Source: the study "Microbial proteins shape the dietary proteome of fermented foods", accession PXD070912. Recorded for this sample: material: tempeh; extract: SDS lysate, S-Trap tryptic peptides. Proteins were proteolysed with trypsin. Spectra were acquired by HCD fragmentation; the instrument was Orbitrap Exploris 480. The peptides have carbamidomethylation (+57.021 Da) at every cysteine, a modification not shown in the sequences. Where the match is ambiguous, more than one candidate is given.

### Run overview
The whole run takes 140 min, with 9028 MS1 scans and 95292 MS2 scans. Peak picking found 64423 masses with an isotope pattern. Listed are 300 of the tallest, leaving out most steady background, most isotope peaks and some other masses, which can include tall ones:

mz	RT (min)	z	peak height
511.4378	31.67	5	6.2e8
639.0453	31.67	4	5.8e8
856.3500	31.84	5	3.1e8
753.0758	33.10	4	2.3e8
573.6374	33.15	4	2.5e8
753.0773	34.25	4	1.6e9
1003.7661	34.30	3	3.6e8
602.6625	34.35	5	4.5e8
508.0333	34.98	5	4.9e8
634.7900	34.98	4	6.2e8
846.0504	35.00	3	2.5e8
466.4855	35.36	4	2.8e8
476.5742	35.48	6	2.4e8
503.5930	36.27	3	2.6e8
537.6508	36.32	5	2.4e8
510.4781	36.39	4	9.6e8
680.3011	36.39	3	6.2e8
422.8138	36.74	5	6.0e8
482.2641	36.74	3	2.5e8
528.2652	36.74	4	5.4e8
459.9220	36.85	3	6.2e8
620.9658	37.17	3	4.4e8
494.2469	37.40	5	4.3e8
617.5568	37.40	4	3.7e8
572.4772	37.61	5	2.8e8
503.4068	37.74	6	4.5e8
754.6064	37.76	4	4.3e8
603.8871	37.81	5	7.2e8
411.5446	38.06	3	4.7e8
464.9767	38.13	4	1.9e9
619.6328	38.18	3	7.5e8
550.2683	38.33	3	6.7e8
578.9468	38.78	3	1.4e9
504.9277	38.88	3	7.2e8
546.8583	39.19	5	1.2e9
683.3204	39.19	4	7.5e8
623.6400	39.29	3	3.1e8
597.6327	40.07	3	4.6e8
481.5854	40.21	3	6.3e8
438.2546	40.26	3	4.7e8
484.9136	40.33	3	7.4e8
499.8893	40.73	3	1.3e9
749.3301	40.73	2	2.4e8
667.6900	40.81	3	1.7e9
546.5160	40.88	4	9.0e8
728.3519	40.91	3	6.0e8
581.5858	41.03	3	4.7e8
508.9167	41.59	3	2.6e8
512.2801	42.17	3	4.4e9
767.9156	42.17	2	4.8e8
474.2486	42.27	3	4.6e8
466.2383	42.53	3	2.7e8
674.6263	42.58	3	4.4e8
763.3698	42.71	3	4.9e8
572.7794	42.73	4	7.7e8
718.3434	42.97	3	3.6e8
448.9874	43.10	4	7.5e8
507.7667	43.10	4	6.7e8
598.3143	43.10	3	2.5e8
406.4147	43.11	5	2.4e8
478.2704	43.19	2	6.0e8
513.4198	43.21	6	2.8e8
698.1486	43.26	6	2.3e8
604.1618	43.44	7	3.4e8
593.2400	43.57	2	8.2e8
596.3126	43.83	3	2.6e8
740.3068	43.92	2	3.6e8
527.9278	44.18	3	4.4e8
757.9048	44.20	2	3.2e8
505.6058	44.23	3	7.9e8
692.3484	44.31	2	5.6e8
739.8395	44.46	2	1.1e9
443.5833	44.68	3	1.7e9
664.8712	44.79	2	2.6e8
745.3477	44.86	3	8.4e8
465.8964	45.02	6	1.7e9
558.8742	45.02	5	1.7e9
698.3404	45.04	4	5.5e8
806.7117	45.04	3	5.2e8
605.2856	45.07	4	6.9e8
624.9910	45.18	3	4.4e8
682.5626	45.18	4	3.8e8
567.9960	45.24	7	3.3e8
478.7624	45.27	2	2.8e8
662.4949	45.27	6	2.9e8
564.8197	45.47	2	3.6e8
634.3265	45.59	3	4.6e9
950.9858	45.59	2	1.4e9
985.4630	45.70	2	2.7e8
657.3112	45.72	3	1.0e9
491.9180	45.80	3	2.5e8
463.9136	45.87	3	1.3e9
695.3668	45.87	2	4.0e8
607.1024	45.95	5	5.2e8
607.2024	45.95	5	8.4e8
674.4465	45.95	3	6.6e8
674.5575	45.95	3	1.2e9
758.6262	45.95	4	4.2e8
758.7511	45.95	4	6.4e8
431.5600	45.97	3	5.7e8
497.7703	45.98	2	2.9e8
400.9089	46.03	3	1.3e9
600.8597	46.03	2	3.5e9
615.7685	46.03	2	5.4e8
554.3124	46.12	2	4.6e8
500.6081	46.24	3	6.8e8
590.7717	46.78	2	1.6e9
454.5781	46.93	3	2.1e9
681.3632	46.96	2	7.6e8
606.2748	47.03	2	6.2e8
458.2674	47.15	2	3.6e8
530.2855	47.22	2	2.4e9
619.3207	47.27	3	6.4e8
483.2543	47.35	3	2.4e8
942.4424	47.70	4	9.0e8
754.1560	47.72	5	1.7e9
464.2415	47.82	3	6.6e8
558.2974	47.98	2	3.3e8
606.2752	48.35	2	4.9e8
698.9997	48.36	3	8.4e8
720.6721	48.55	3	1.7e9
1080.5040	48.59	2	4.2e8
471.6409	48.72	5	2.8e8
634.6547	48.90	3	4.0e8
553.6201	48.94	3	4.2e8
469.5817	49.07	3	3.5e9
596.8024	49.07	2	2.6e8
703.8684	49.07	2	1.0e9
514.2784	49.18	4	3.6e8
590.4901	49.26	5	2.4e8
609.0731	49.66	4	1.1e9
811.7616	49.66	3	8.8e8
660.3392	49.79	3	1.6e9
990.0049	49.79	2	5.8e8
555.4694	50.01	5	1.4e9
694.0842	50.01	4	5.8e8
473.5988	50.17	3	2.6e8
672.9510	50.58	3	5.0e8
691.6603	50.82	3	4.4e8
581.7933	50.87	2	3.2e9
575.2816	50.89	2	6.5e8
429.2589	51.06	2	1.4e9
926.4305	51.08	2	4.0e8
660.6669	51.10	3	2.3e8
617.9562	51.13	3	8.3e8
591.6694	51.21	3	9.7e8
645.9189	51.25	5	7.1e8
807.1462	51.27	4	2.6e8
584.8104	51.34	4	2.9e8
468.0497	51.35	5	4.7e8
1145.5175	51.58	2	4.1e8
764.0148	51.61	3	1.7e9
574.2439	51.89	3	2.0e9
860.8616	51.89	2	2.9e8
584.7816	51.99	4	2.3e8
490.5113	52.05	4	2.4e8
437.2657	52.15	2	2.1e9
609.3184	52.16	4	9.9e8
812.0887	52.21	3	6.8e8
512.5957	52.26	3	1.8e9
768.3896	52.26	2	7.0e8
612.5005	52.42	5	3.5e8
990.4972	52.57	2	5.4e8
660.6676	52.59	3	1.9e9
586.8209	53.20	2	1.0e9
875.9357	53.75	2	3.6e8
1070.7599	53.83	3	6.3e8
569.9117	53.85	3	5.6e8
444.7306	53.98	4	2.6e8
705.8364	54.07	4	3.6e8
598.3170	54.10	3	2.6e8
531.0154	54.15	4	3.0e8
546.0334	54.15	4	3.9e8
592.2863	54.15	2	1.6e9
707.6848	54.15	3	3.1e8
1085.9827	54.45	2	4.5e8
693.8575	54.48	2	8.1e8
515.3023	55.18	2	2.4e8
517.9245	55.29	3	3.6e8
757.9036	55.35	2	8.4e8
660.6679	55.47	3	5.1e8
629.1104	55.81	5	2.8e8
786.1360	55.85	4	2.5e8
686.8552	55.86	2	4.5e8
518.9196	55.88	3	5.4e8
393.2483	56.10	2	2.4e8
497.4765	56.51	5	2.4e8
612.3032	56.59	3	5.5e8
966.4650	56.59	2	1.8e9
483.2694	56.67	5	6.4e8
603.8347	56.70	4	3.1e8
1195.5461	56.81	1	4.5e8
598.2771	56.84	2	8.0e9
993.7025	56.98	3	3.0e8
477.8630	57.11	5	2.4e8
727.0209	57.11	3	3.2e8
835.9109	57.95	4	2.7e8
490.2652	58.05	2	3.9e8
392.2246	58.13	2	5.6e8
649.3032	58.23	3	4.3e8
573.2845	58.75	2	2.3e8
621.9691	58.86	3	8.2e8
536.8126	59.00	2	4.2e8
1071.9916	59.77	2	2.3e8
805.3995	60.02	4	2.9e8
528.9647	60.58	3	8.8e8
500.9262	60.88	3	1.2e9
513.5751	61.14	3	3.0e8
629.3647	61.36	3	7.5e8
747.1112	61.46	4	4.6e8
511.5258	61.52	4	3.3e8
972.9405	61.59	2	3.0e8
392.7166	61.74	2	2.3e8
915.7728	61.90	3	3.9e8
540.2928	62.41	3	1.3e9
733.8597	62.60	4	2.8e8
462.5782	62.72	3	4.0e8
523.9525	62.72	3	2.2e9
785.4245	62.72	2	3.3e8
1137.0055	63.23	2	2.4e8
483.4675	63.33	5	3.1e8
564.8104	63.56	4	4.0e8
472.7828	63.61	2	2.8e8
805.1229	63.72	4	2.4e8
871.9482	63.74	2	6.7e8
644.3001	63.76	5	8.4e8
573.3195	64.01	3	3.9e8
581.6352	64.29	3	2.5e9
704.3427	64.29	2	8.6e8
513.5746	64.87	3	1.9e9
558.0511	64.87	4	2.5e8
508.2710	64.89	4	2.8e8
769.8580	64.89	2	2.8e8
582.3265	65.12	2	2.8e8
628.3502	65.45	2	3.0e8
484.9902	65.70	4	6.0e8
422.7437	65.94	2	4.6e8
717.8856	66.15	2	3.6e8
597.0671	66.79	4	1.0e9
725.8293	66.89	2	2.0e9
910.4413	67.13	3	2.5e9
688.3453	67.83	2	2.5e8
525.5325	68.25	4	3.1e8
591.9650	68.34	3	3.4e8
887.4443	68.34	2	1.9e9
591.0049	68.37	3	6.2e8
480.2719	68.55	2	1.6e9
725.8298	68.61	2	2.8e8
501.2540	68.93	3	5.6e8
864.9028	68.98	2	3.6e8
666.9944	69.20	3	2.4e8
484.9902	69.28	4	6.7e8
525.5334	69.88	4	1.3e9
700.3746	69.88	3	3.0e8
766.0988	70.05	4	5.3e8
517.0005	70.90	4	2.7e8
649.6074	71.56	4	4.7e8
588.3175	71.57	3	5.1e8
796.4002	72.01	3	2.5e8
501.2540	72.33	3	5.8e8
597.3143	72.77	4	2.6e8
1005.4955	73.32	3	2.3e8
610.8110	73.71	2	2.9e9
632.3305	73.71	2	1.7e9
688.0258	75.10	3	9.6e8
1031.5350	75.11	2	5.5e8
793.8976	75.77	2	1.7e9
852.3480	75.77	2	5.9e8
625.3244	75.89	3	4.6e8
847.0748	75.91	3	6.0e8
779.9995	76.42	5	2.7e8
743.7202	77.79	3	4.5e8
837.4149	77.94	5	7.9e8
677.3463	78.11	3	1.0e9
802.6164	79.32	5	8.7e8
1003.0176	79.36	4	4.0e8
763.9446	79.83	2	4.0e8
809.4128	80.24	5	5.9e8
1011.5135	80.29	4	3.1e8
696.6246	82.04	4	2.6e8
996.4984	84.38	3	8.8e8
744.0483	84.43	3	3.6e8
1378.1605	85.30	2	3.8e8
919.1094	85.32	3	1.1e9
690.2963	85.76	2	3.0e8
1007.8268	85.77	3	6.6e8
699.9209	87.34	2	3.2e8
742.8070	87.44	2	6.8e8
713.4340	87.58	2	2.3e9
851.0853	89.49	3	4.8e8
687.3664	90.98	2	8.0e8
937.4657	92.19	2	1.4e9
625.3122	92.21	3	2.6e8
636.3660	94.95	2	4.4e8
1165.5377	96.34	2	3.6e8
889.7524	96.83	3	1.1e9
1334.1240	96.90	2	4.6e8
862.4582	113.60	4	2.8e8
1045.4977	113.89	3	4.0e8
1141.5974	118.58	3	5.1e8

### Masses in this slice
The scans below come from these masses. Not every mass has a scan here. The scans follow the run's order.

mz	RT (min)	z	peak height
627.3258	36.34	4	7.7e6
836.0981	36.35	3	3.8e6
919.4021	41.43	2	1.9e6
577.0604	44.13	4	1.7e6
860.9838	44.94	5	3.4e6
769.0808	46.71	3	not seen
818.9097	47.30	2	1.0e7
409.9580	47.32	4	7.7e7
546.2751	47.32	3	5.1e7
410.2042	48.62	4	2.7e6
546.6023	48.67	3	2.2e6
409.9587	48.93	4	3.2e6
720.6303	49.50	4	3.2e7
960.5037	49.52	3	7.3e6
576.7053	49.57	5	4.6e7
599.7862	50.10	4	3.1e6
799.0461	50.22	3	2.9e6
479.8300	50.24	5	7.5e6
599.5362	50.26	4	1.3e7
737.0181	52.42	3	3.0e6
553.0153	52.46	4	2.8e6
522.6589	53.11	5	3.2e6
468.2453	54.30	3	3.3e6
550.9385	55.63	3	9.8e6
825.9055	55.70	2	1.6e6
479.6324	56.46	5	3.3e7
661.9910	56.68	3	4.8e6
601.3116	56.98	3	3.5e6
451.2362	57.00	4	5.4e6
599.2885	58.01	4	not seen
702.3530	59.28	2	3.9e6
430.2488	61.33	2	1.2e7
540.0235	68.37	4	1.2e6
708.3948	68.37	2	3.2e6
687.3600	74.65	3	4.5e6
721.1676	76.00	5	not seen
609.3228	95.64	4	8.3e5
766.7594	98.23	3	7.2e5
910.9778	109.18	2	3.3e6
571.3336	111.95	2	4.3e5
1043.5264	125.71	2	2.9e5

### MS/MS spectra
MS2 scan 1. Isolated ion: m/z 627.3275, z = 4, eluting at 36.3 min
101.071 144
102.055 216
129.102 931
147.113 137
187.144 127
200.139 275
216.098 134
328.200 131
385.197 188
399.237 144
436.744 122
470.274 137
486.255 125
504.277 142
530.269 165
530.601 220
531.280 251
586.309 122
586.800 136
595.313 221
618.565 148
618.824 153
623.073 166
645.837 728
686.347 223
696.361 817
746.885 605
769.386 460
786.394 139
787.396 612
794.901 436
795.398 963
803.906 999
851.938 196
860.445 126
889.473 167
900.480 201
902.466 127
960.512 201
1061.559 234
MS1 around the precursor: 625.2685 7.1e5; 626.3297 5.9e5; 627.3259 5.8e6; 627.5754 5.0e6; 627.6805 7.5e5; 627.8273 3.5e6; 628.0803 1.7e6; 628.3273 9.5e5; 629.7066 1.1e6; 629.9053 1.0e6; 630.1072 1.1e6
Proposed sequence: AKQAASETLNTTTQTAQEKSAQAK [confident]
Peak annotations: [(101.071, "imm Q"), (102.055, "imm E"), (129.102, "y1-H2O"), (147.113, "y1"), (200.139, "b2"), (216.098, "int NT"), (328.200, "b3"), (385.197, "b8-H2O²⁺"), (399.237, "b4"), (470.274, "b5"), (504.277, "y5"), (531.280, "y10²⁺"), (586.309, "y11-H2O²⁺"), (586.800, "y11-NH3²⁺"), (595.313, "y11²⁺"), (623.073, "p-NH3⁴⁺"), (645.837, "y12²⁺"), (686.347, "b7"), (696.361, "y13²⁺"), (746.885, "y14²⁺"), (769.386, "b8-H2O"), (787.396, "b8"), (794.901, "y15-H2O²⁺"), (795.398, "y15-NH3²⁺"), (803.906, "y15²⁺"), (851.938, "y16-NH3²⁺"), (860.445, "y16²⁺"), (889.473, "y8"), (900.480, "b9"), (902.466, "y17-NH3²⁺"), (960.512, "y9"), (1061.559, "y10")]

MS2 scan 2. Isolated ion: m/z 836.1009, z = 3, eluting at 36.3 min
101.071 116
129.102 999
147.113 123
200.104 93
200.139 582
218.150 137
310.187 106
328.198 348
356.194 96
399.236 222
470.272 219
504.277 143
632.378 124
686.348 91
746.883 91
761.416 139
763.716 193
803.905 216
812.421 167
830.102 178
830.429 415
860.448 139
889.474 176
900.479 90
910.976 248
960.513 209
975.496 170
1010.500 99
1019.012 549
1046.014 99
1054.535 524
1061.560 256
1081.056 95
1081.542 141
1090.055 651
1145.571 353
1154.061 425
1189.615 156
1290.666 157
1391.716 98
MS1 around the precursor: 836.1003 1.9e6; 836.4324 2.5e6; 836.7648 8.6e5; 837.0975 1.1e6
Same neutral mass as scan 1, at another charge and at about the same time. The peaks in common include that scan's y1, y5, y8, y9, y10, y14²⁺, y15²⁺ and y16²⁺.
Proposed sequence: AKQAASETLNTTTQTAQEKSAQAK [confident]
Peak annotations: [(101.071, "imm Q"), (129.102, "y1-H2O"), (147.113, "y1"), (200.104, "int QA"), (200.139, "b2"), (218.150, "y2"), (310.187, "b3-H2O"), (328.198, "b3"), (399.236, "b4"), (470.272, "b5"), (504.277, "y5"), (632.378, "y6"), (686.348, "b7"), (746.883, "y14²⁺"), (761.416, "y7"), (803.905, "y15²⁺"), (812.421, "y23³⁺"), (830.429, "p-NH3³⁺"), (860.448, "y16²⁺"), (889.474, "y8"), (900.479, "b9"), (910.976, "y17²⁺"), (960.513, "y9"), (975.496, "y18²⁺"), (1010.500, "y19-NH3²⁺"), (1019.012, "y19²⁺"), (1046.014, "y20-NH3²⁺"), (1054.535, "y20²⁺"), (1061.560, "y10"), (1081.542, "y21-NH3²⁺"), (1090.055, "y21²⁺"), (1145.571, "y22-NH3²⁺"), (1189.615, "y11"), (1290.666, "y12"), (1391.716, "y13")]

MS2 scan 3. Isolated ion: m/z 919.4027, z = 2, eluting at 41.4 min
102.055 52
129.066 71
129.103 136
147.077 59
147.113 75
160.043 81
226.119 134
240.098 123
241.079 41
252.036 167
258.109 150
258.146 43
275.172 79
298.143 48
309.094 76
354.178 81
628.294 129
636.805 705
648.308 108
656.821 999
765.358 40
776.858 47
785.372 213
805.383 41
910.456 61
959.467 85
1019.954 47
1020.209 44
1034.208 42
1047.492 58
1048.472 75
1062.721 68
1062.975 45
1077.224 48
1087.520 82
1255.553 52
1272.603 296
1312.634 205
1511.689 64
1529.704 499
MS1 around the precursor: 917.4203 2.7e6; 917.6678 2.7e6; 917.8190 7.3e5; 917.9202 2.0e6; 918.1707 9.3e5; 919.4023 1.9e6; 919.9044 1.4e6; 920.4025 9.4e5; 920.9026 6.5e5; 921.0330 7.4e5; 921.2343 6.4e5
Proposed sequence: not identified

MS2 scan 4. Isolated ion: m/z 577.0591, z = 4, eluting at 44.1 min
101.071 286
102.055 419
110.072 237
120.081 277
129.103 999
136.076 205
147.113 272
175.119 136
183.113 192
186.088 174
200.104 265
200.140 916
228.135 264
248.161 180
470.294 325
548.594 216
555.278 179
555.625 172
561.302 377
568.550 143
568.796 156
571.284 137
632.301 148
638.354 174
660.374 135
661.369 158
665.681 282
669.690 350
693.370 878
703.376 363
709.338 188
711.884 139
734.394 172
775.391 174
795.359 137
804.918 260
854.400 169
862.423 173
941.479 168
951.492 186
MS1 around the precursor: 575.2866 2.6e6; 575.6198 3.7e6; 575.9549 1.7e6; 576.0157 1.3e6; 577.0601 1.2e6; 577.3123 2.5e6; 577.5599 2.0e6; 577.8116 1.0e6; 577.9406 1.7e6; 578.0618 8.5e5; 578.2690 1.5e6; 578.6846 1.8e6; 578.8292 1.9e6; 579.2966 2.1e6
Proposed sequence: NLAAQAKDATLEKGQQGYAVTK [probable]
Peak annotations: [(101.071, "imm Q"), (102.055, "imm E"), (129.103, "y1-H2O"), (136.076, "imm Y"), (147.113, "y1"), (186.088, "int GQ"), (200.104, "int AQ"), (200.140, "a2"), (228.135, "b2"), (248.161, "y2"), (638.354, "y6"), (669.690, "y19³⁺"), (693.370, "y20³⁺"), (703.376, "y13-NH3²⁺"), (711.884, "y13²⁺"), (804.918, "y15²⁺"), (951.492, "y9")]

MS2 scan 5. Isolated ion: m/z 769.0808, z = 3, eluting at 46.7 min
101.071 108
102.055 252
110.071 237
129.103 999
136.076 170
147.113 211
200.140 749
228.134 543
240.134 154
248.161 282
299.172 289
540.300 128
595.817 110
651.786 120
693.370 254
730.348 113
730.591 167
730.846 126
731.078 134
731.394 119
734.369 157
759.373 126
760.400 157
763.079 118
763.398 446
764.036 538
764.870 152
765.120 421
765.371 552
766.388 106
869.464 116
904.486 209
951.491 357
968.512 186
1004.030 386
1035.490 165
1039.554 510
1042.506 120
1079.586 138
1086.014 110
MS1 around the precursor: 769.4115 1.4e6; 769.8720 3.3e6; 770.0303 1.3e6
The same neutral mass as scan 4, at another charge, but 3 min later. Recurring here: that scan's b2, y1, y2, y9 and y20³⁺.
Proposed sequence: NLAAQAKDATLEKGQQGYAVTK [probable]
Peak annotations: [(101.071, "imm Q"), (102.055, "imm E"), (129.103, "y1-H2O"), (136.076, "imm Y"), (147.113, "y1"), (200.140, "a2"), (228.134, "b2"), (248.161, "y2"), (299.172, "b3"), (540.300, "y10²⁺"), (595.817, "y11-H2O²⁺"), (693.370, "y20³⁺"), (763.079, "p-H2O³⁺"), (763.398, "p-NH3³⁺"), (904.486, "y17²⁺"), (951.491, "y9"), (968.512, "y18²⁺"), (1004.030, "y19²⁺"), (1039.554, "y20²⁺"), (1079.586, "y10")]

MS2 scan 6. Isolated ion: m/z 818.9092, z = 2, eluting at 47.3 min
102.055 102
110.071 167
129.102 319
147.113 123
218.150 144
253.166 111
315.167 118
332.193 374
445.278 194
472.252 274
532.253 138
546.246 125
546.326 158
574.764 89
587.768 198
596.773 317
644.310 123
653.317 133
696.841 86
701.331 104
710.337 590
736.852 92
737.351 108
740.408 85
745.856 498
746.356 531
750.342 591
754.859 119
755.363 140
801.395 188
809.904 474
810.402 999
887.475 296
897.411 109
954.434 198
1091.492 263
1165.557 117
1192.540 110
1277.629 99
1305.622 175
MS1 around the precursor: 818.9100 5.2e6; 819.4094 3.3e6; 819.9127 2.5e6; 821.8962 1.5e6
Proposed sequence: LRSDYDFGHTLNAK [confident]
Peak annotations: [(110.071, "imm H"), (129.102, "y1-H2O"), (147.113, "y1"), (218.150, "y2"), (253.166, "b2-NH3"), (315.167, "y3-NH3"), (332.193, "y3"), (445.278, "y4"), (472.252, "b4"), (546.246, "b9²⁺"), (546.326, "y5"), (587.768, "b10-H2O²⁺"), (596.773, "b10²⁺"), (644.310, "b11-H2O²⁺"), (653.317, "b11²⁺"), (701.331, "b12-H2O²⁺"), (710.337, "b12²⁺"), (736.852, "b13-H2O²⁺"), (737.351, "b13-H2O²⁺ isotope"), (740.408, "y7"), (745.856, "b13²⁺"), (746.356, "b13²⁺ isotope"), (750.342, "b6"), (809.904, "p-H2O²⁺"), (810.402, "p-NH3²⁺"), (887.475, "y8"), (897.411, "b7"), (954.434, "b8"), (1091.492, "b9"), (1165.557, "y10"), (1192.540, "b10"), (1277.629, "a11"), (1305.622, "b11")]

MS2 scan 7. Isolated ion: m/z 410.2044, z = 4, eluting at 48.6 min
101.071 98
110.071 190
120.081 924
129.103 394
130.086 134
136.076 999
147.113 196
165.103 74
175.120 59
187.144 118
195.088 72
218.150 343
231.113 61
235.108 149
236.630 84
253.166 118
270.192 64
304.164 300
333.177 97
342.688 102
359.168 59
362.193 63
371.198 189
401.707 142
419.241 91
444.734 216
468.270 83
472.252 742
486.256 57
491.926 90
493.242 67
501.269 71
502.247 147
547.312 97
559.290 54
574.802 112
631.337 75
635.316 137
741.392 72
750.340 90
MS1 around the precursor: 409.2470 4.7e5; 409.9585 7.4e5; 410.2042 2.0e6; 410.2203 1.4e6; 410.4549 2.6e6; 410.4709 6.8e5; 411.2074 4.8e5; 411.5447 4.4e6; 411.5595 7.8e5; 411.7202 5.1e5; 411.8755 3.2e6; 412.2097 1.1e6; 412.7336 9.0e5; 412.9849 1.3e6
Against scan 6, this peptide measures about 0.98 Da heavier. Shared peaks include scan 6's b4, b6, y1 and y2. Shifted by that mass: that scan's y3 to 333.177, y5 to 547.312, y7 to 741.392.
Proposed sequence: LRSDYDFGHTLN[Deamidated]AK [confident]
Peak annotations: [(110.071, "imm H"), (120.081, "imm F"), (129.103, "y1-H2O"), (130.086, "y1-NH3"), (136.076, "imm Y"), (147.113, "y1"), (195.088, "int GH"), (218.150, "y2"), (236.630, "b4²⁺"), (253.166, "b2-NH3"), (270.192, "b2"), (333.177, "y3"), (342.688, "y6²⁺"), (359.168, "int RSD"), (362.193, "y7-H2O²⁺"), (371.198, "y7²⁺"), (444.734, "y8²⁺"), (472.252, "b4"), (493.242, "y9-H2O²⁺"), (502.247, "y9²⁺"), (547.312, "y5"), (635.316, "b5"), (741.392, "y7"), (750.340, "b6")]

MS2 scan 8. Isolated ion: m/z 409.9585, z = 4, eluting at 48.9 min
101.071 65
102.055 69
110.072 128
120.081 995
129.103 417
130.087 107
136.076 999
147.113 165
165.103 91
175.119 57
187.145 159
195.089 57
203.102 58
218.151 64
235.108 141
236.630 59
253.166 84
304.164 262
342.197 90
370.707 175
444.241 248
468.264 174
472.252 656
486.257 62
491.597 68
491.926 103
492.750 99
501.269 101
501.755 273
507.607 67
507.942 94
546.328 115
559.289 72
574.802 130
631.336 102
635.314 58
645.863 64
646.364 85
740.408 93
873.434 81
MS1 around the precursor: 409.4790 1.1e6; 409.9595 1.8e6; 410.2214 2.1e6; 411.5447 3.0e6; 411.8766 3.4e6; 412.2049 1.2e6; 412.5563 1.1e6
Same neutral mass as scan 6, at another charge, but 2 min later. Shared peaks include scan 6's b4, y1, y2, y5 and y7.
Proposed sequence: LRSDYDFGHTLNAK [confident]
Peak annotations: [(110.072, "imm H"), (120.081, "imm F"), (129.103, "y1-H2O"), (130.087, "y1-NH3"), (136.076, "imm Y"), (147.113, "y1"), (195.089, "int GH"), (218.151, "y2"), (236.630, "b4²⁺"), (253.166, "b2-NH3"), (342.197, "y6²⁺"), (370.707, "y7²⁺"), (444.241, "y8²⁺"), (472.252, "b4"), (492.750, "y9-H2O²⁺"), (501.755, "y9²⁺"), (546.328, "y5"), (635.314, "b5"), (740.408, "y7")]

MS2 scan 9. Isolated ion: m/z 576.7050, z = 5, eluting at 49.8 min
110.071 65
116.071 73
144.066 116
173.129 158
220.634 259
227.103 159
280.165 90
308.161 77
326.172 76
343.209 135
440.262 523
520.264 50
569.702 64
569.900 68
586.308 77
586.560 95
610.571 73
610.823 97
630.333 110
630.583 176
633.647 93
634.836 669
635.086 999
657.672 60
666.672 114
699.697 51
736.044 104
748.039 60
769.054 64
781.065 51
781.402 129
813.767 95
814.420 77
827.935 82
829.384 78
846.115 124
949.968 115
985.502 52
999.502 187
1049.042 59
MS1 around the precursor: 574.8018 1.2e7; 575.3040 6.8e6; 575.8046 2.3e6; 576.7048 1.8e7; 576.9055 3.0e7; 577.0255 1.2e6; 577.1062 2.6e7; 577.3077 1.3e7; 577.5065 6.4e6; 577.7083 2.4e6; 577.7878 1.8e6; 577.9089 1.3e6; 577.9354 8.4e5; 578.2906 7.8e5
Proposed sequence: [Acetyl]-TTVPPHSVQVHTTTHRYEAGVVPPAR [probable]
Peak annotations: [(110.071, "imm H"), (116.071, "a1"), (144.066, "b1"), (220.634, "y4²⁺"), (227.103, "b2-H2O"), (326.172, "b3-H2O"), (343.209, "y3"), (440.262, "y4"), (748.039, "b20³⁺"), (781.065, "b21³⁺"), (781.402, "y21³⁺"), (813.767, "y22³⁺"), (827.935, "y15²⁺"), (846.115, "y23³⁺")]

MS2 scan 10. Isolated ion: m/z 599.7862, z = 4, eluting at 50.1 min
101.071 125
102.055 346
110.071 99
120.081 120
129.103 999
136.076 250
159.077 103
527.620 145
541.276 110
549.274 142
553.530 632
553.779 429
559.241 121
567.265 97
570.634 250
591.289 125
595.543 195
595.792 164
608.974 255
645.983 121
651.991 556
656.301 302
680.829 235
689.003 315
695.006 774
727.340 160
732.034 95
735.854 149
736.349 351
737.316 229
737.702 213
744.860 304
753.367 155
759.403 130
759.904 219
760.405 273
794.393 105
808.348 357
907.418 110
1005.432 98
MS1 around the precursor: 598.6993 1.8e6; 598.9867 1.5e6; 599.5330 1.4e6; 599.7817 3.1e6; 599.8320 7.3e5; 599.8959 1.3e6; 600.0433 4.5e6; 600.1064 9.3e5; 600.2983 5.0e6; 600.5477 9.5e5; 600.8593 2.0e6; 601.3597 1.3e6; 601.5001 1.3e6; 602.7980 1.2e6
Proposed sequence: SKDYAGDAVQNIKDYAN[Deamidated]DAAHK at M+1 [probable]
Peak annotations: [(101.071, "imm Q"), (110.071, "imm H"), (129.103, "y1-H2O"), (136.076, "imm Y"), (541.276, "y5"), (567.265, "y10²⁺"), (656.301, "y6"), (680.829, "y12²⁺"), (727.340, "y7"), (735.854, "y13-H2O²⁺"), (736.349, "y13-NH3²⁺"), (737.316, "b7"), (744.860, "y13²⁺"), (753.367, "b14²⁺"), (794.393, "y14²⁺"), (808.348, "b8"), (907.418, "b9"), (1005.432, "y9")]

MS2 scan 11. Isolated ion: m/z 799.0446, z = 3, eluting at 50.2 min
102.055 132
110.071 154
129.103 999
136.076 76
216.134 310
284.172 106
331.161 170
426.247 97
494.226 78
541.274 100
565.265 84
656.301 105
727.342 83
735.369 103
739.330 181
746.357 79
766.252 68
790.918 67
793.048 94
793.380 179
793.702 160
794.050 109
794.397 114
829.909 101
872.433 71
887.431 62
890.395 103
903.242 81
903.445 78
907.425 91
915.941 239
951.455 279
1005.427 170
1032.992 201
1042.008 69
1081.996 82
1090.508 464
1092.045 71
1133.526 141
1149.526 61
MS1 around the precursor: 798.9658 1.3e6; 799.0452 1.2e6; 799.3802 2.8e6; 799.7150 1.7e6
Proposed sequence: SKDYAGDAVQNIKDYAN[Deamidated]DAAHK [confident]
Peak annotations: [(110.071, "imm H"), (129.103, "y1-H2O"), (136.076, "imm Y"), (216.134, "b2"), (284.172, "y2"), (331.161, "b3"), (426.247, "y4"), (494.226, "b4"), (541.274, "y5"), (565.265, "b5"), (656.301, "y6"), (727.342, "y7"), (793.048, "p-H2O³⁺"), (793.380, "p-NH3³⁺"), (794.397, "y14²⁺"), (829.909, "y15²⁺"), (887.431, "y16²⁺"), (890.395, "y8"), (907.425, "b9"), (915.941, "y17²⁺"), (951.455, "y18²⁺"), (1005.427, "y9"), (1032.992, "y19²⁺"), (1081.996, "y20-NH3²⁺"), (1090.508, "y20²⁺"), (1133.526, "y10"), (1149.526, "b11")]

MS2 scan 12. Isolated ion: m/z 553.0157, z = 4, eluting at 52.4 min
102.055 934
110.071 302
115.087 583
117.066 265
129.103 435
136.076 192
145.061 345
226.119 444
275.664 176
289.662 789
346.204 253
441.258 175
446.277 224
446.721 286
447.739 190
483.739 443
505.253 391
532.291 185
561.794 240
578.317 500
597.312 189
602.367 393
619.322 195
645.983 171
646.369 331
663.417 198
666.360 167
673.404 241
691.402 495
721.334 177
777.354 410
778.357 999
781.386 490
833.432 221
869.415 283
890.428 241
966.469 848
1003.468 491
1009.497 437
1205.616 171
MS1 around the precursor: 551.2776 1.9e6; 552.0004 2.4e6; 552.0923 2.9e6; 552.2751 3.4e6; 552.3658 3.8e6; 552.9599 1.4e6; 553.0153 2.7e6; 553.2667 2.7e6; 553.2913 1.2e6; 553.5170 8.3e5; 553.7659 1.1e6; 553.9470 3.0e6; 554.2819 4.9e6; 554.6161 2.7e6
Proposed sequence: SGEERAQEEAIDIDESKFR [probable]
Peak annotations: [(102.055, "imm E"), (117.066, "a2"), (145.061, "b2"), (447.739, "y7²⁺"), (505.253, "y8²⁺"), (561.794, "y9²⁺"), (597.312, "y10²⁺"), (645.983, "y16³⁺"), (666.360, "y5"), (781.386, "y6"), (1009.497, "y8")]

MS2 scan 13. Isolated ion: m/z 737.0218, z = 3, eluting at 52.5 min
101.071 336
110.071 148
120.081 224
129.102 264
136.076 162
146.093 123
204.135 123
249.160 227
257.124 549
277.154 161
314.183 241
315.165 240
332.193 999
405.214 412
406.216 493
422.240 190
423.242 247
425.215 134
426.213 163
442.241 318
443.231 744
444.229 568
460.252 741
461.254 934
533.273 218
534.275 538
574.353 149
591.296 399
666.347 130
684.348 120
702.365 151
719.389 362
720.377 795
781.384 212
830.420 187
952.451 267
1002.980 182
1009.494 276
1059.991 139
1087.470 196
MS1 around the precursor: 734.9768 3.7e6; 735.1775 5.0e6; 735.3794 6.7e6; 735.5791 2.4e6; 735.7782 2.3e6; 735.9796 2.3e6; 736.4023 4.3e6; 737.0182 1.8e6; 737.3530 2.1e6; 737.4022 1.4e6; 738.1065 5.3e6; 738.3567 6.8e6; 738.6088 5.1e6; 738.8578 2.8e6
The same neutral mass as scan 12, in a different charge state and at about the same time. Shared peaks include that scan's y5, y6 and y8.
Proposed sequence: SGEERAQEEAIDIDESKFR [possible]
Peak annotations: [(101.071, "imm Q"), (120.081, "imm F"), (666.347, "y5"), (781.384, "y6"), (1009.494, "y8"), (1087.470, "b10")]

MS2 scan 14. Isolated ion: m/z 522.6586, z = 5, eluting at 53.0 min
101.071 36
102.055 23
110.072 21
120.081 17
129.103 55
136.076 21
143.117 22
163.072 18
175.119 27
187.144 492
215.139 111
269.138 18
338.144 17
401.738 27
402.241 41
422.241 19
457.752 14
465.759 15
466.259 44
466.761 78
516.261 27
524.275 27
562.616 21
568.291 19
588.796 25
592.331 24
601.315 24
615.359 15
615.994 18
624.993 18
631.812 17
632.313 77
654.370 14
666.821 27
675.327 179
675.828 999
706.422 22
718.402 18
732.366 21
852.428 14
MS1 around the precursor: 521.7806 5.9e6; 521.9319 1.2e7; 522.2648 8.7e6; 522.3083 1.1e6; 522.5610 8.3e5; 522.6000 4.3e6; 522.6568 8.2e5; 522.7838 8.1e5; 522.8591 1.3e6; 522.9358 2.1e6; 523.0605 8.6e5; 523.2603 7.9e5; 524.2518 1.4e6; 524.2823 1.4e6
Proposed sequence: SKDYAGDAVQNIKDYANDAAHKSK [possible]
Peak annotations: [(101.071, "imm Q"), (110.072, "imm H"), (129.103, "y1-H2O"), (136.076, "imm Y"), (568.291, "y15³⁺"), (601.315, "y16³⁺"), (624.993, "y17³⁺"), (631.812, "b12²⁺"), (852.428, "y8-H2O")]

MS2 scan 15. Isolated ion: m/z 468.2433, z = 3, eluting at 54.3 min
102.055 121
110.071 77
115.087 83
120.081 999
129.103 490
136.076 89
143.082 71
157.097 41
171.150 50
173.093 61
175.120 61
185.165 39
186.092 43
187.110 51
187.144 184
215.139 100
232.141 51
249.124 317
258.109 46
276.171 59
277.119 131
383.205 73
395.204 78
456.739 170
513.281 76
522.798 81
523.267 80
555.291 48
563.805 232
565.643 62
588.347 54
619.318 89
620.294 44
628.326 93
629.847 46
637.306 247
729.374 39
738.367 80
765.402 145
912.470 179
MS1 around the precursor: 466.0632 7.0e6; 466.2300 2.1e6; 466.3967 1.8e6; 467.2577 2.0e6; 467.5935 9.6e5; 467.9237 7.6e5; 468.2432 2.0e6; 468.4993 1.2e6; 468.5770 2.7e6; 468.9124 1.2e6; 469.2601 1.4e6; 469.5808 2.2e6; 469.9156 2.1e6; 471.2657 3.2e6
Proposed sequence: FETLFKNQYGR [confident]
Peak annotations: [(102.055, "imm E"), (120.081, "imm F"), (136.076, "imm Y"), (175.120, "y1"), (187.144, "int TL-CO"), (215.139, "int TL"), (232.141, "y2"), (249.124, "a2"), (276.171, "int FK"), (277.119, "b2"), (383.205, "y6²⁺"), (395.204, "y3"), (456.739, "y7²⁺"), (513.281, "y8²⁺"), (523.267, "y4"), (555.291, "y9-NH3²⁺"), (563.805, "y9²⁺"), (619.318, "y10-H2O²⁺"), (628.326, "y10²⁺"), (637.306, "y5"), (765.402, "y6"), (912.470, "y7")]

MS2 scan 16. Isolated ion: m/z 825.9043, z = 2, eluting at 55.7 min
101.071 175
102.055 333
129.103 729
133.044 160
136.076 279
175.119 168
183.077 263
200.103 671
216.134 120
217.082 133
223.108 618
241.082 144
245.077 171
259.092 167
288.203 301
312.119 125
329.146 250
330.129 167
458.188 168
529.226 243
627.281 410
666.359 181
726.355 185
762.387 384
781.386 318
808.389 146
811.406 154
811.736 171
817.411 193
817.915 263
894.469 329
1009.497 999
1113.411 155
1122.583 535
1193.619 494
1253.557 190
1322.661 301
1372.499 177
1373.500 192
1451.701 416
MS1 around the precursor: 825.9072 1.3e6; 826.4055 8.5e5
Compared with scan 12, the neutral mass is about 558.24 Da lighter. Recurring here: that scan's y5, y6 and y8.
Proposed sequence: AQEEAIDIDESKFR [confident]
Peak annotations: [(101.071, "imm Q"), (102.055, "imm E"), (175.119, "y1"), (183.077, "b2-NH3"), (200.103, "b2"), (216.134, "int SK"), (217.082, "int ES"), (241.082, "int EE-H2O"), (245.077, "int DE"), (259.092, "int EE"), (312.119, "b3-NH3"), (329.146, "b3"), (330.129, "int EEA"), (458.188, "b4"), (529.226, "b5"), (666.359, "y5"), (726.355, "y12²⁺"), (781.386, "y6"), (894.469, "y7"), (1009.497, "y8"), (1122.583, "y9"), (1193.619, "y10"), (1322.661, "y11"), (1451.701, "y12")]

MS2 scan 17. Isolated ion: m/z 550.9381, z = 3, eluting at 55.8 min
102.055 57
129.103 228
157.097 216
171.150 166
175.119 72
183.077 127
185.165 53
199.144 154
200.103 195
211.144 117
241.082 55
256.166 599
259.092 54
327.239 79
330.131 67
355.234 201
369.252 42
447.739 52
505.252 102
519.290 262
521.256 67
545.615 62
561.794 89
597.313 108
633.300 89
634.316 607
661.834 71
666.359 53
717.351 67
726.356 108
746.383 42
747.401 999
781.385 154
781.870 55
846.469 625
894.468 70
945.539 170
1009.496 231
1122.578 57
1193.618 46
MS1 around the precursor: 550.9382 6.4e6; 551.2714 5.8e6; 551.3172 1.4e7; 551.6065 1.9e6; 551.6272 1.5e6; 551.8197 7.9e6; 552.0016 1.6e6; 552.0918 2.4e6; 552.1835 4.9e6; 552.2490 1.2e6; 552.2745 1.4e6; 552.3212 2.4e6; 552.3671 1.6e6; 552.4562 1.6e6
Same neutral mass as scan 16, at another charge and at about the same time. Shared peaks include scan 16's y1, y5, y6, y7, y8, y9, y10 and y12²⁺.
Proposed sequence: AQEEAIDIDESKFR [confident]
Peak annotations: [(102.055, "imm E"), (175.119, "y1"), (183.077, "b2-NH3"), (200.103, "b2"), (330.131, "int EEA"), (447.739, "y7²⁺"), (505.252, "y8²⁺"), (561.794, "y9²⁺"), (597.313, "y10²⁺"), (661.834, "y11²⁺"), (666.359, "y5"), (717.351, "y12-H2O²⁺"), (726.356, "y12²⁺"), (781.385, "y6"), (781.870, "y13-NH3²⁺"), (894.468, "y7"), (1009.496, "y8"), (1122.578, "y9"), (1193.618, "y10")]

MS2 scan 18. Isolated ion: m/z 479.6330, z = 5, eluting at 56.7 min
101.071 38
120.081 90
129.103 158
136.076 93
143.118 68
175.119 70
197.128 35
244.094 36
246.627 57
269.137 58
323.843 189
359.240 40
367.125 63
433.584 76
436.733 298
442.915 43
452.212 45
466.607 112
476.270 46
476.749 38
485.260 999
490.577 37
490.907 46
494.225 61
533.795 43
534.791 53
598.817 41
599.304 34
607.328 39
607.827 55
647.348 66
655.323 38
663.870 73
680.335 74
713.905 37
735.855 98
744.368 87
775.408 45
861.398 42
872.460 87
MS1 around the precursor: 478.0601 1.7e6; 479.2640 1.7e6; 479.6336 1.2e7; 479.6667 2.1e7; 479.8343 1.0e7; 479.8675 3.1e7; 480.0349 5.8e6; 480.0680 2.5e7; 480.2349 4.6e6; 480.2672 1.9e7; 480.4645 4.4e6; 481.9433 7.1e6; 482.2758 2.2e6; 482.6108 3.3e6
Proposed sequence: SKDYAGDAVQNIKDYANDAAHK [possible]
Peak annotations: [(101.071, "imm Q"), (129.103, "y1-H2O"), (136.076, "imm Y"), (494.225, "b4"), (655.323, "y6"), (680.335, "y12²⁺"), (735.855, "y13-NH3²⁺"), (744.368, "y13²⁺"), (861.398, "b16-H2O²⁺")]

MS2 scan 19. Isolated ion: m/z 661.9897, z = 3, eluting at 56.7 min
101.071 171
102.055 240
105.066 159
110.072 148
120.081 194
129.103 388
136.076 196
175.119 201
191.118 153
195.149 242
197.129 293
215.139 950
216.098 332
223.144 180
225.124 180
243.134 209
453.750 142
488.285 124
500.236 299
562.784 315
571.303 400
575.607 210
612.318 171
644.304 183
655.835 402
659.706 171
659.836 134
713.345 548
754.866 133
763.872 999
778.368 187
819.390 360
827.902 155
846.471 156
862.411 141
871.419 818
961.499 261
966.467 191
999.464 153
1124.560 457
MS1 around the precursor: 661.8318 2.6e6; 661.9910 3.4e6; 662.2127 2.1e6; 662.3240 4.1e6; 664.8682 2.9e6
Proposed sequence: ELSQTDSVYDTEKLAER [confident]
Peak annotations: [(101.071, "imm Q"), (102.055, "a1"), (136.076, "imm Y"), (175.119, "y1"), (215.139, "a2"), (216.098, "int SQ"), (225.124, "b2-H2O"), (243.134, "b2"), (488.285, "y4"), (562.784, "y9²⁺"), (612.318, "y10²⁺"), (655.835, "y11²⁺"), (713.345, "y12²⁺"), (754.866, "y13-H2O²⁺"), (763.872, "y13²⁺"), (819.390, "y14-NH3²⁺"), (827.902, "y14²⁺"), (846.471, "y7"), (862.411, "y15-H2O²⁺"), (871.419, "y15²⁺"), (961.499, "y8"), (1124.560, "y9")]

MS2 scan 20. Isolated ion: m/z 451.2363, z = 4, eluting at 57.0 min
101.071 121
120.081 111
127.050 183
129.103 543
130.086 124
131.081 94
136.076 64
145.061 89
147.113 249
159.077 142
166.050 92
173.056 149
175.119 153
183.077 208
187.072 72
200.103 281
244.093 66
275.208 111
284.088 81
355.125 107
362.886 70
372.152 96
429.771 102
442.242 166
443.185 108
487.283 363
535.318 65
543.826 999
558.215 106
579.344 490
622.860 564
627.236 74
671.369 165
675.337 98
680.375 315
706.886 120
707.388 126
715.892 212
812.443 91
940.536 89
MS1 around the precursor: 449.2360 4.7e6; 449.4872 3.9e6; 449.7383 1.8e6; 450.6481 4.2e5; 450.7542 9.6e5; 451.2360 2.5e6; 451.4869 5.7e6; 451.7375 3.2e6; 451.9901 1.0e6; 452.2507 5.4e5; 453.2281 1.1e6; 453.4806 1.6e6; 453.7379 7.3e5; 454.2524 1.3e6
Proposed sequence: AQGDADSALDRLWQKK [confident]
Peak annotations: [(101.071, "imm Q"), (129.103, "y1-H2O"), (130.086, "y1-NH3"), (131.081, "int SA-CO"), (145.061, "int GD-CO"), (147.113, "y1"), (159.077, "int SA"), (173.056, "int GD"), (183.077, "b2-NH3"), (187.072, "int DA"), (200.103, "b2"), (244.093, "int GDA"), (275.208, "y2"), (355.125, "b4-NH3"), (362.886, "y8³⁺"), (372.152, "b4"), (429.771, "y6²⁺"), (443.185, "b5"), (487.283, "y7²⁺"), (543.826, "y8²⁺"), (558.215, "b6"), (579.344, "y9²⁺"), (622.860, "y10²⁺"), (627.236, "b7-H2O"), (671.369, "y11-H2O²⁺"), (680.375, "y11²⁺"), (706.886, "y12-H2O²⁺"), (707.388, "y12-H2O²⁺ isotope"), (715.892, "y12²⁺")]

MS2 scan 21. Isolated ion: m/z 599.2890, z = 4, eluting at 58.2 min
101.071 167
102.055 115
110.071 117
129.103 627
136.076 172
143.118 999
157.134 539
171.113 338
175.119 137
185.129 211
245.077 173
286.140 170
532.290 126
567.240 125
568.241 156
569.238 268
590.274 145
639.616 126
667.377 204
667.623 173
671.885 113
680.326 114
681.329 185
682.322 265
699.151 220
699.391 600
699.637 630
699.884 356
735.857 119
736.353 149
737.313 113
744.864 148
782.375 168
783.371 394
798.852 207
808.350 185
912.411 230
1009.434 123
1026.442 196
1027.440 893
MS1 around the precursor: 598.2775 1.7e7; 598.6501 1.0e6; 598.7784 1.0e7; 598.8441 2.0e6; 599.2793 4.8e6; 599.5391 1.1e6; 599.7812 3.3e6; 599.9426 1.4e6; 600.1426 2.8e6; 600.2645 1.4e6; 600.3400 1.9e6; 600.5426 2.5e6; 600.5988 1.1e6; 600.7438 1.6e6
Proposed sequence: SKDYAGDAVQNIKDYANDAAHK [possible]
Peak annotations: [(101.071, "imm Q"), (110.071, "imm H"), (129.103, "y1-H2O"), (136.076, "imm Y"), (680.326, "y12²⁺"), (735.857, "y13-NH3²⁺"), (736.353, "y13-NH3²⁺ isotope"), (737.313, "b7"), (744.864, "b14-NH3²⁺"), (808.350, "b8")]

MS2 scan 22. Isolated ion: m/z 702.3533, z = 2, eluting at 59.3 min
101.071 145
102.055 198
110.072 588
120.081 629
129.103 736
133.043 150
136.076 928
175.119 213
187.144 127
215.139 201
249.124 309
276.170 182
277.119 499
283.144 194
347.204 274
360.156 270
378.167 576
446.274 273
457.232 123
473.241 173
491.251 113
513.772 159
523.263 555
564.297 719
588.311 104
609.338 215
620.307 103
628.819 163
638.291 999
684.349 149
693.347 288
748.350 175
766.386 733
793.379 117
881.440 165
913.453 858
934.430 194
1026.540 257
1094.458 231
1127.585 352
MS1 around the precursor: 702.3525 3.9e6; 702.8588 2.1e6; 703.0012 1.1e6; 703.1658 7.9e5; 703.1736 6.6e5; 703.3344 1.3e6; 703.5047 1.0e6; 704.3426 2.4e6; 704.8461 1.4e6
Against scan 15, the neutral mass is about 0.98 Da heavier. Recurring here: scan 15's b2, y1 and y4. Moved by the same mass, divided by the ion's charge: scan 15's y5 to 638.291, y6 to 766.386, y7 to 913.453, y7²⁺ to 457.232, y8²⁺ to 513.772.
Proposed sequence: FETLFKN[Deamidated]QYGR [confident]
Peak annotations: [(101.071, "imm Q"), (102.055, "imm E"), (120.081, "imm F"), (136.076, "imm Y"), (175.119, "y1"), (187.144, "int TL-CO"), (215.139, "int TL"), (249.124, "a2"), (276.170, "int FK"), (277.119, "b2"), (360.156, "b3-H2O"), (378.167, "b3"), (457.232, "y7²⁺"), (473.241, "b4-H2O"), (491.251, "b4"), (513.772, "y8²⁺"), (523.263, "y4"), (564.297, "y9²⁺"), (620.307, "b5-H2O"), (628.819, "y10²⁺"), (638.291, "y5"), (693.347, "p-H2O²⁺"), (766.386, "y6"), (881.440, "b7"), (913.453, "y7"), (1026.540, "y8"), (1127.585, "y9")]

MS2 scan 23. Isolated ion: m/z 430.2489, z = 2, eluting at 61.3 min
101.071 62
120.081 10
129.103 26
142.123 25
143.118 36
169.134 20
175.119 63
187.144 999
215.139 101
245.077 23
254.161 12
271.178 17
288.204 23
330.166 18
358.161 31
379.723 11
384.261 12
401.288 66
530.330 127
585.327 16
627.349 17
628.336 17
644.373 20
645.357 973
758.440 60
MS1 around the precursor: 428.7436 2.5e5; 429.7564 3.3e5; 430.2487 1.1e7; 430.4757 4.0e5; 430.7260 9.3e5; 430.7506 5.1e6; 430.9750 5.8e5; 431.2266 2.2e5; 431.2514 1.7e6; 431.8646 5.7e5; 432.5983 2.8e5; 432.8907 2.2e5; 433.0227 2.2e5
Proposed sequence: TIDELLR [confident]
Peak annotations: [(175.119, "y1"), (187.144, "a2"), (215.139, "b2"), (245.077, "int DE"), (271.178, "y2-NH3"), (288.204, "y2"), (330.166, "b3"), (358.161, "int IDE"), (379.723, "y6²⁺"), (384.261, "y3-NH3"), (401.288, "y3"), (530.330, "y4"), (627.349, "y5-H2O"), (628.336, "y5-NH3"), (645.357, "y5"), (758.440, "y6")]

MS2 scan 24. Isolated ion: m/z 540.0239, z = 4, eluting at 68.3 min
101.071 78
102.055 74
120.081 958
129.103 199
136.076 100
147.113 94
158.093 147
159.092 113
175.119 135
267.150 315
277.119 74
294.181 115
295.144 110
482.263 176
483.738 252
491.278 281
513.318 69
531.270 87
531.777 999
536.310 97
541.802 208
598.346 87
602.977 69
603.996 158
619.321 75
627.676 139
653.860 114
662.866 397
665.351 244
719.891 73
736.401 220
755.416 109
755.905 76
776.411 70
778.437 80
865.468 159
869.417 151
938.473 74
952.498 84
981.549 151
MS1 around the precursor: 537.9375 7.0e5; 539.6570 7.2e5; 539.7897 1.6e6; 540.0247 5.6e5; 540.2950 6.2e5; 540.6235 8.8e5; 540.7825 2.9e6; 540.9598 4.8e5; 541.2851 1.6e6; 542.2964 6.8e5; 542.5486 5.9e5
Proposed sequence: NAFEWATSLKAPHTEDAIR [possible]
Peak annotations: [(102.055, "imm E"), (120.081, "imm F"), (158.093, "a2"), (159.092, "imm W"), (175.119, "y1"), (719.891, "y13²⁺"), (755.416, "y14²⁺"), (938.473, "y8")]

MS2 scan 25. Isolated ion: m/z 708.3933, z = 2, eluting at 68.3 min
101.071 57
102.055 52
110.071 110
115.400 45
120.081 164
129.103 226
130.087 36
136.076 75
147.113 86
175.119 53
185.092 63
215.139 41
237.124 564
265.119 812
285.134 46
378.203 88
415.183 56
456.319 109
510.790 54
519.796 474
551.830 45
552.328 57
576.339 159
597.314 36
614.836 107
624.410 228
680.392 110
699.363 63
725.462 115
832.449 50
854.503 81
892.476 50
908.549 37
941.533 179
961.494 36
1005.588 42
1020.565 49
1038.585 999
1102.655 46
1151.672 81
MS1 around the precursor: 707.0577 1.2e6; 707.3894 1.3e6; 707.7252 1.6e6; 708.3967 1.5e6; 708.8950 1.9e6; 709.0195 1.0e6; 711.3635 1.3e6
Proposed sequence: TYLPSETPAPLVK [confident]
Peak annotations: [(102.055, "imm E"), (129.103, "y1-H2O"), (130.087, "y1-NH3"), (136.076, "imm Y"), (147.113, "y1"), (185.092, "int PS"), (237.124, "a2"), (265.119, "b2"), (378.203, "b3"), (415.183, "int PSET"), (456.319, "y4"), (510.790, "y10-H2O²⁺"), (519.796, "y10²⁺"), (576.339, "y11²⁺"), (624.410, "y6"), (725.462, "y7"), (854.503, "y8"), (941.533, "y9"), (1038.585, "y10"), (1151.672, "y11")]

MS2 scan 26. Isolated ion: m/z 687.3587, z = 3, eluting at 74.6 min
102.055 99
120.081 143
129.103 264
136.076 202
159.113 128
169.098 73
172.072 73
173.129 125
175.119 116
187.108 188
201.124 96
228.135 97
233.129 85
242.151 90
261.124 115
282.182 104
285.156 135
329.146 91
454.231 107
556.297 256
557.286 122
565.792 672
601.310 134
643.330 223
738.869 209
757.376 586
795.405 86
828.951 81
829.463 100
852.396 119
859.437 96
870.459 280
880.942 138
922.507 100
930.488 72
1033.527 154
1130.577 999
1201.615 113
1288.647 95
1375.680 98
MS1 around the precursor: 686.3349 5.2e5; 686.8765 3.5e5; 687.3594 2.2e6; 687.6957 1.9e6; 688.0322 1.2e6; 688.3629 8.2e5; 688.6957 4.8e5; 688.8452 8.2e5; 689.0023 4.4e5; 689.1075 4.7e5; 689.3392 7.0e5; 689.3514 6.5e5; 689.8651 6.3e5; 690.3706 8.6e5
Proposed sequence: VSIGNLTSSAPYINSPHFR [confident]
Peak annotations: [(120.081, "imm F"), (136.076, "imm Y"), (159.113, "a2"), (169.098, "b2-H2O"), (172.072, "int GN"), (173.129, "int SI-CO"), (175.119, "y1"), (187.108, "b2"), (201.124, "int SI"), (228.135, "int NL"), (233.129, "int PY-CO"), (261.124, "int PY"), (282.182, "b3-H2O"), (285.156, "int IGN"), (454.231, "b5-NH3"), (556.297, "y4"), (565.792, "y9²⁺"), (601.310, "y10²⁺"), (643.330, "y5"), (738.869, "y13²⁺"), (757.376, "y6"), (795.405, "y14²⁺"), (870.459, "y7"), (880.942, "y16²⁺"), (930.488, "b10"), (1033.527, "y8"), (1130.577, "y9"), (1201.615, "y10"), (1288.647, "y11"), (1375.680, "y12")]

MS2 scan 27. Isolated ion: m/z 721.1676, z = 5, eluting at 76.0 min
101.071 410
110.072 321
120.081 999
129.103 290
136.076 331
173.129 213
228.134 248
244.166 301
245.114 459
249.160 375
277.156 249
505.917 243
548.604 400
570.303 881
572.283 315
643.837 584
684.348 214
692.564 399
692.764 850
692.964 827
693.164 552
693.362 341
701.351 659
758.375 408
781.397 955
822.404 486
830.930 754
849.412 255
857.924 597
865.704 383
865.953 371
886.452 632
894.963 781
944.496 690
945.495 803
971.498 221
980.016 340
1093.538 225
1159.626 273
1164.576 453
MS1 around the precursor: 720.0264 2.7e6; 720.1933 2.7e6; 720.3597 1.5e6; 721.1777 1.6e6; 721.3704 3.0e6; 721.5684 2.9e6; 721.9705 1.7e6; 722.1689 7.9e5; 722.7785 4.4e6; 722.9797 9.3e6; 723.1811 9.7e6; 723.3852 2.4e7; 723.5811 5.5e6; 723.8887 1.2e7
Proposed sequence: no peptide assigned

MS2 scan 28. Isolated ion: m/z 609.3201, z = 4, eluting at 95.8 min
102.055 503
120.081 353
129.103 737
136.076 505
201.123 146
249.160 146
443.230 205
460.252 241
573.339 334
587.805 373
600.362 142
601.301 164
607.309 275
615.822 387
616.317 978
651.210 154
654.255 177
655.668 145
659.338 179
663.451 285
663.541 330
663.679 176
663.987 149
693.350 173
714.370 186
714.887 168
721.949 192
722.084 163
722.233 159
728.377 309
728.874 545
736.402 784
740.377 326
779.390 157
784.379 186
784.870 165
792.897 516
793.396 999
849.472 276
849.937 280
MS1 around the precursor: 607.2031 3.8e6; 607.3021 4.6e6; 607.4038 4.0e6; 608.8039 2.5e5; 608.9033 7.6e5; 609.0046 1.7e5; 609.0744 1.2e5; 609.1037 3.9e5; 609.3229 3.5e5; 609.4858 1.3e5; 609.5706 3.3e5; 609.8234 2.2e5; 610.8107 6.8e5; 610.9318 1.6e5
Proposed sequence: no confident match

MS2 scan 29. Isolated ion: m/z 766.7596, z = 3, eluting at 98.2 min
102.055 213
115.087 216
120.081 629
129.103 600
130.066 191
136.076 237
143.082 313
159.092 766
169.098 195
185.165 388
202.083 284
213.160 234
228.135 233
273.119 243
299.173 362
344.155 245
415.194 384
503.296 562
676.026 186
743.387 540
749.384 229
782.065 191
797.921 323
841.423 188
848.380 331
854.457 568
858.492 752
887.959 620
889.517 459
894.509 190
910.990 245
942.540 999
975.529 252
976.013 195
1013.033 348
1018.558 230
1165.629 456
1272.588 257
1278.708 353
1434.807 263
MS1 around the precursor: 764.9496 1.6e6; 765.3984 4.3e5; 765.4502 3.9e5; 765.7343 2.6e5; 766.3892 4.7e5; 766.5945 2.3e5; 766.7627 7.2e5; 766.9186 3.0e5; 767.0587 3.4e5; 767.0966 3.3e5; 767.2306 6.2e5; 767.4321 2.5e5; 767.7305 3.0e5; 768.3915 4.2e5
Proposed sequence: AASNAPAPLAGVIFEPFQELKK [probable]
Peak annotations: [(102.055, "imm E"), (115.087, "a2"), (120.081, "imm F"), (129.103, "y1-H2O"), (143.082, "b2"), (228.135, "int AGV"), (273.119, "int ASN"), (344.155, "b4"), (415.194, "b5"), (858.492, "y15²⁺"), (889.517, "y7"), (942.540, "y17²⁺"), (1018.558, "y8"), (1165.629, "y9"), (1278.708, "y10"), (1434.807, "y12")]

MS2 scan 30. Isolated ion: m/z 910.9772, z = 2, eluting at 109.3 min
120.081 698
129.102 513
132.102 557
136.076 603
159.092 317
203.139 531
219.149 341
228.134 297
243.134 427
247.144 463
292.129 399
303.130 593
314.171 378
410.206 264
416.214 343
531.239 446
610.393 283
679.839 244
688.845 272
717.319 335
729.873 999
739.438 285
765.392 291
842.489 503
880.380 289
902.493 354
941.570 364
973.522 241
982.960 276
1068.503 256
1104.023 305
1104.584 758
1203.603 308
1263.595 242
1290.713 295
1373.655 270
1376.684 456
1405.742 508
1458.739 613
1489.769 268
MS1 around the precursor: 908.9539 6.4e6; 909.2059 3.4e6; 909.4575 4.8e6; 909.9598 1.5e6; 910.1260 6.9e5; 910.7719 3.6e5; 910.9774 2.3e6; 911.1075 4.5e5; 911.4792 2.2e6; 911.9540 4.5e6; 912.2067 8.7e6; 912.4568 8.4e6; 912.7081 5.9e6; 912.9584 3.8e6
Proposed sequence: STNLDWYKGPTLLEAL [confident]
Peak annotations: [(132.102, "y1"), (136.076, "imm Y"), (159.092, "imm W"), (203.139, "y2"), (228.134, "int NL"), (243.134, "int LE"), (303.130, "b3"), (314.171, "y3-H2O"), (416.214, "b4"), (531.239, "b5"), (679.839, "b12-H2O²⁺"), (688.845, "b12²⁺"), (717.319, "b6"), (880.380, "b7"), (941.570, "y9"), (1263.595, "b11"), (1290.713, "y11"), (1376.684, "b12"), (1405.742, "y12"), (1489.769, "b13")]

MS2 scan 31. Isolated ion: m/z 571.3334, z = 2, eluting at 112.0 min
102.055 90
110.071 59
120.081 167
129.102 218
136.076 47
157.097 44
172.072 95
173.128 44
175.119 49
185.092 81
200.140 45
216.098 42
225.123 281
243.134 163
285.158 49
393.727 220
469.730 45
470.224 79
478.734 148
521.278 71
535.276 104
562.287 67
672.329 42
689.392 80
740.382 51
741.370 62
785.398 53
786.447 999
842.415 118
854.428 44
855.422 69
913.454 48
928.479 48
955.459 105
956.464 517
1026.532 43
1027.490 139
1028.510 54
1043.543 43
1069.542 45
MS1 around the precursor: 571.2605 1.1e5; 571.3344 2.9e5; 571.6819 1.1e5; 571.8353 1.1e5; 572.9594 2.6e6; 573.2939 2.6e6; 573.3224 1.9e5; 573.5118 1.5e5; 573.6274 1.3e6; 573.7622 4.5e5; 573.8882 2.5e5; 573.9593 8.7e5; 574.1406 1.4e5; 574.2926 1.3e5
Proposed sequence: [Acetyl]-SLIPSLLSNR [likely]
Peak annotations: [(102.055, "a1"), (175.119, "y1"), (225.123, "b2-H2O"), (243.134, "b2"), (393.727, "y7²⁺"), (689.392, "y6"), (786.447, "y7")]

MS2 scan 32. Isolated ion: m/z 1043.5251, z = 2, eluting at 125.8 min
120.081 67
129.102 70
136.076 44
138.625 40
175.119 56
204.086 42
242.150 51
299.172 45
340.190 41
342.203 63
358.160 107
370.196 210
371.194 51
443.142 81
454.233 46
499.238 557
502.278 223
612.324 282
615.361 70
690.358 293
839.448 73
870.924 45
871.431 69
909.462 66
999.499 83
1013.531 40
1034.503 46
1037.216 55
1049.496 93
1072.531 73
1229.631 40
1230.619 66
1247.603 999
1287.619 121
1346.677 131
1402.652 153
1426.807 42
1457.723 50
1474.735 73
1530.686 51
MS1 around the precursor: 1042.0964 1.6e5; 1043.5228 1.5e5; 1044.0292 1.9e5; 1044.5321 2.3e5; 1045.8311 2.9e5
Proposed sequence: [Acetyl]-VDLEIQVPTPFDPFAEAR [probable]
Peak annotations: [(120.081, "imm F"), (175.119, "y1"), (242.150, "int IQ"), (342.203, "a3"), (358.160, "int DLE"), (370.196, "b3"), (371.194, "int EIQ"), (499.238, "b4"), (612.324, "b5"), (690.358, "y6"), (839.448, "b7"), (1049.496, "y9"), (1247.603, "y11"), (1346.677, "y12"), (1457.723, "y13-NH3"), (1474.735, "y13")]

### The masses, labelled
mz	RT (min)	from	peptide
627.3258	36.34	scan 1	AKQAASETLNTTTQTAQEKSAQAK
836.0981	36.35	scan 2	AKQAASETLNTTTQTAQEKSAQAK
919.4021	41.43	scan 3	unlabelled
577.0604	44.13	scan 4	NLAAQAKDATLEKGQQGYAVTK
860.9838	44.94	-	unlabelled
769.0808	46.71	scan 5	NLAAQAKDATLEKGQQGYAVTK
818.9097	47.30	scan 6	LRSDYDFGHTLNAK
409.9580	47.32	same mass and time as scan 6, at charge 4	LRSDYDFGHTLNAK
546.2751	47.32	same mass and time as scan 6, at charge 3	LRSDYDFGHTLNAK
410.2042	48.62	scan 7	LRSDYDFGHTLN[Deamidated]AK
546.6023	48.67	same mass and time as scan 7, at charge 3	LRSDYDFGHTLN[Deamidated]AK
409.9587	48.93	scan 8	LRSDYDFGHTLNAK
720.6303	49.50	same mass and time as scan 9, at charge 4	[Acetyl]-TTVPPHSVQVHTTTHRYEAGVVPPAR
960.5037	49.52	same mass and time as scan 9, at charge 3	[Acetyl]-TTVPPHSVQVHTTTHRYEAGVVPPAR
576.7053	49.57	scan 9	[Acetyl]-TTVPPHSVQVHTTTHRYEAGVVPPAR
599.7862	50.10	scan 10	SKDYAGDAVQNIKDYAN[Deamidated]DAAHK at M+1
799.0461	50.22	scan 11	SKDYAGDAVQNIKDYAN[Deamidated]DAAHK
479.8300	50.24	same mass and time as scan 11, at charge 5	SKDYAGDAVQNIKDYAN[Deamidated]DAAHK
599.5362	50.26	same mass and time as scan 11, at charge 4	SKDYAGDAVQNIKDYAN[Deamidated]DAAHK
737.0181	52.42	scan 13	SGEERAQEEAIDIDESKFR (uncertain)
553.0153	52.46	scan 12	SGEERAQEEAIDIDESKFR
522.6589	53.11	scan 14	SKDYAGDAVQNIKDYANDAAHKSK (uncertain)
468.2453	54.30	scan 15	FETLFKNQYGR
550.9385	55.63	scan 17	AQEEAIDIDESKFR
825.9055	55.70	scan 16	AQEEAIDIDESKFR
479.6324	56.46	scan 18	SKDYAGDAVQNIKDYANDAAHK (uncertain)
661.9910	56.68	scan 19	ELSQTDSVYDTEKLAER
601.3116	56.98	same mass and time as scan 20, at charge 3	AQGDADSALDRLWQKK
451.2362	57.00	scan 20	AQGDADSALDRLWQKK
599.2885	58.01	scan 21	SKDYAGDAVQNIKDYANDAAHK (uncertain)
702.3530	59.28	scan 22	FETLFKN[Deamidated]QYGR
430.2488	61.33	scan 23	TIDELLR
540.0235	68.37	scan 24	NAFEWATSLKAPHTEDAIR (uncertain)
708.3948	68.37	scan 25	TYLPSETPAPLVK
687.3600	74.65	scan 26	VSIGNLTSSAPYINSPHFR
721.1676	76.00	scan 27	unlabelled
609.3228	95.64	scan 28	unlabelled
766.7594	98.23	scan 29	AASNAPAPLAGVIFEPFQELKK
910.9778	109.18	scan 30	STNLDWYKGPTLLEAL
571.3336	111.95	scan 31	[Acetyl]-SLIPSLLSNR (uncertain)
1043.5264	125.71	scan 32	[Acetyl]-VDLEIQVPTPFDPFAEAR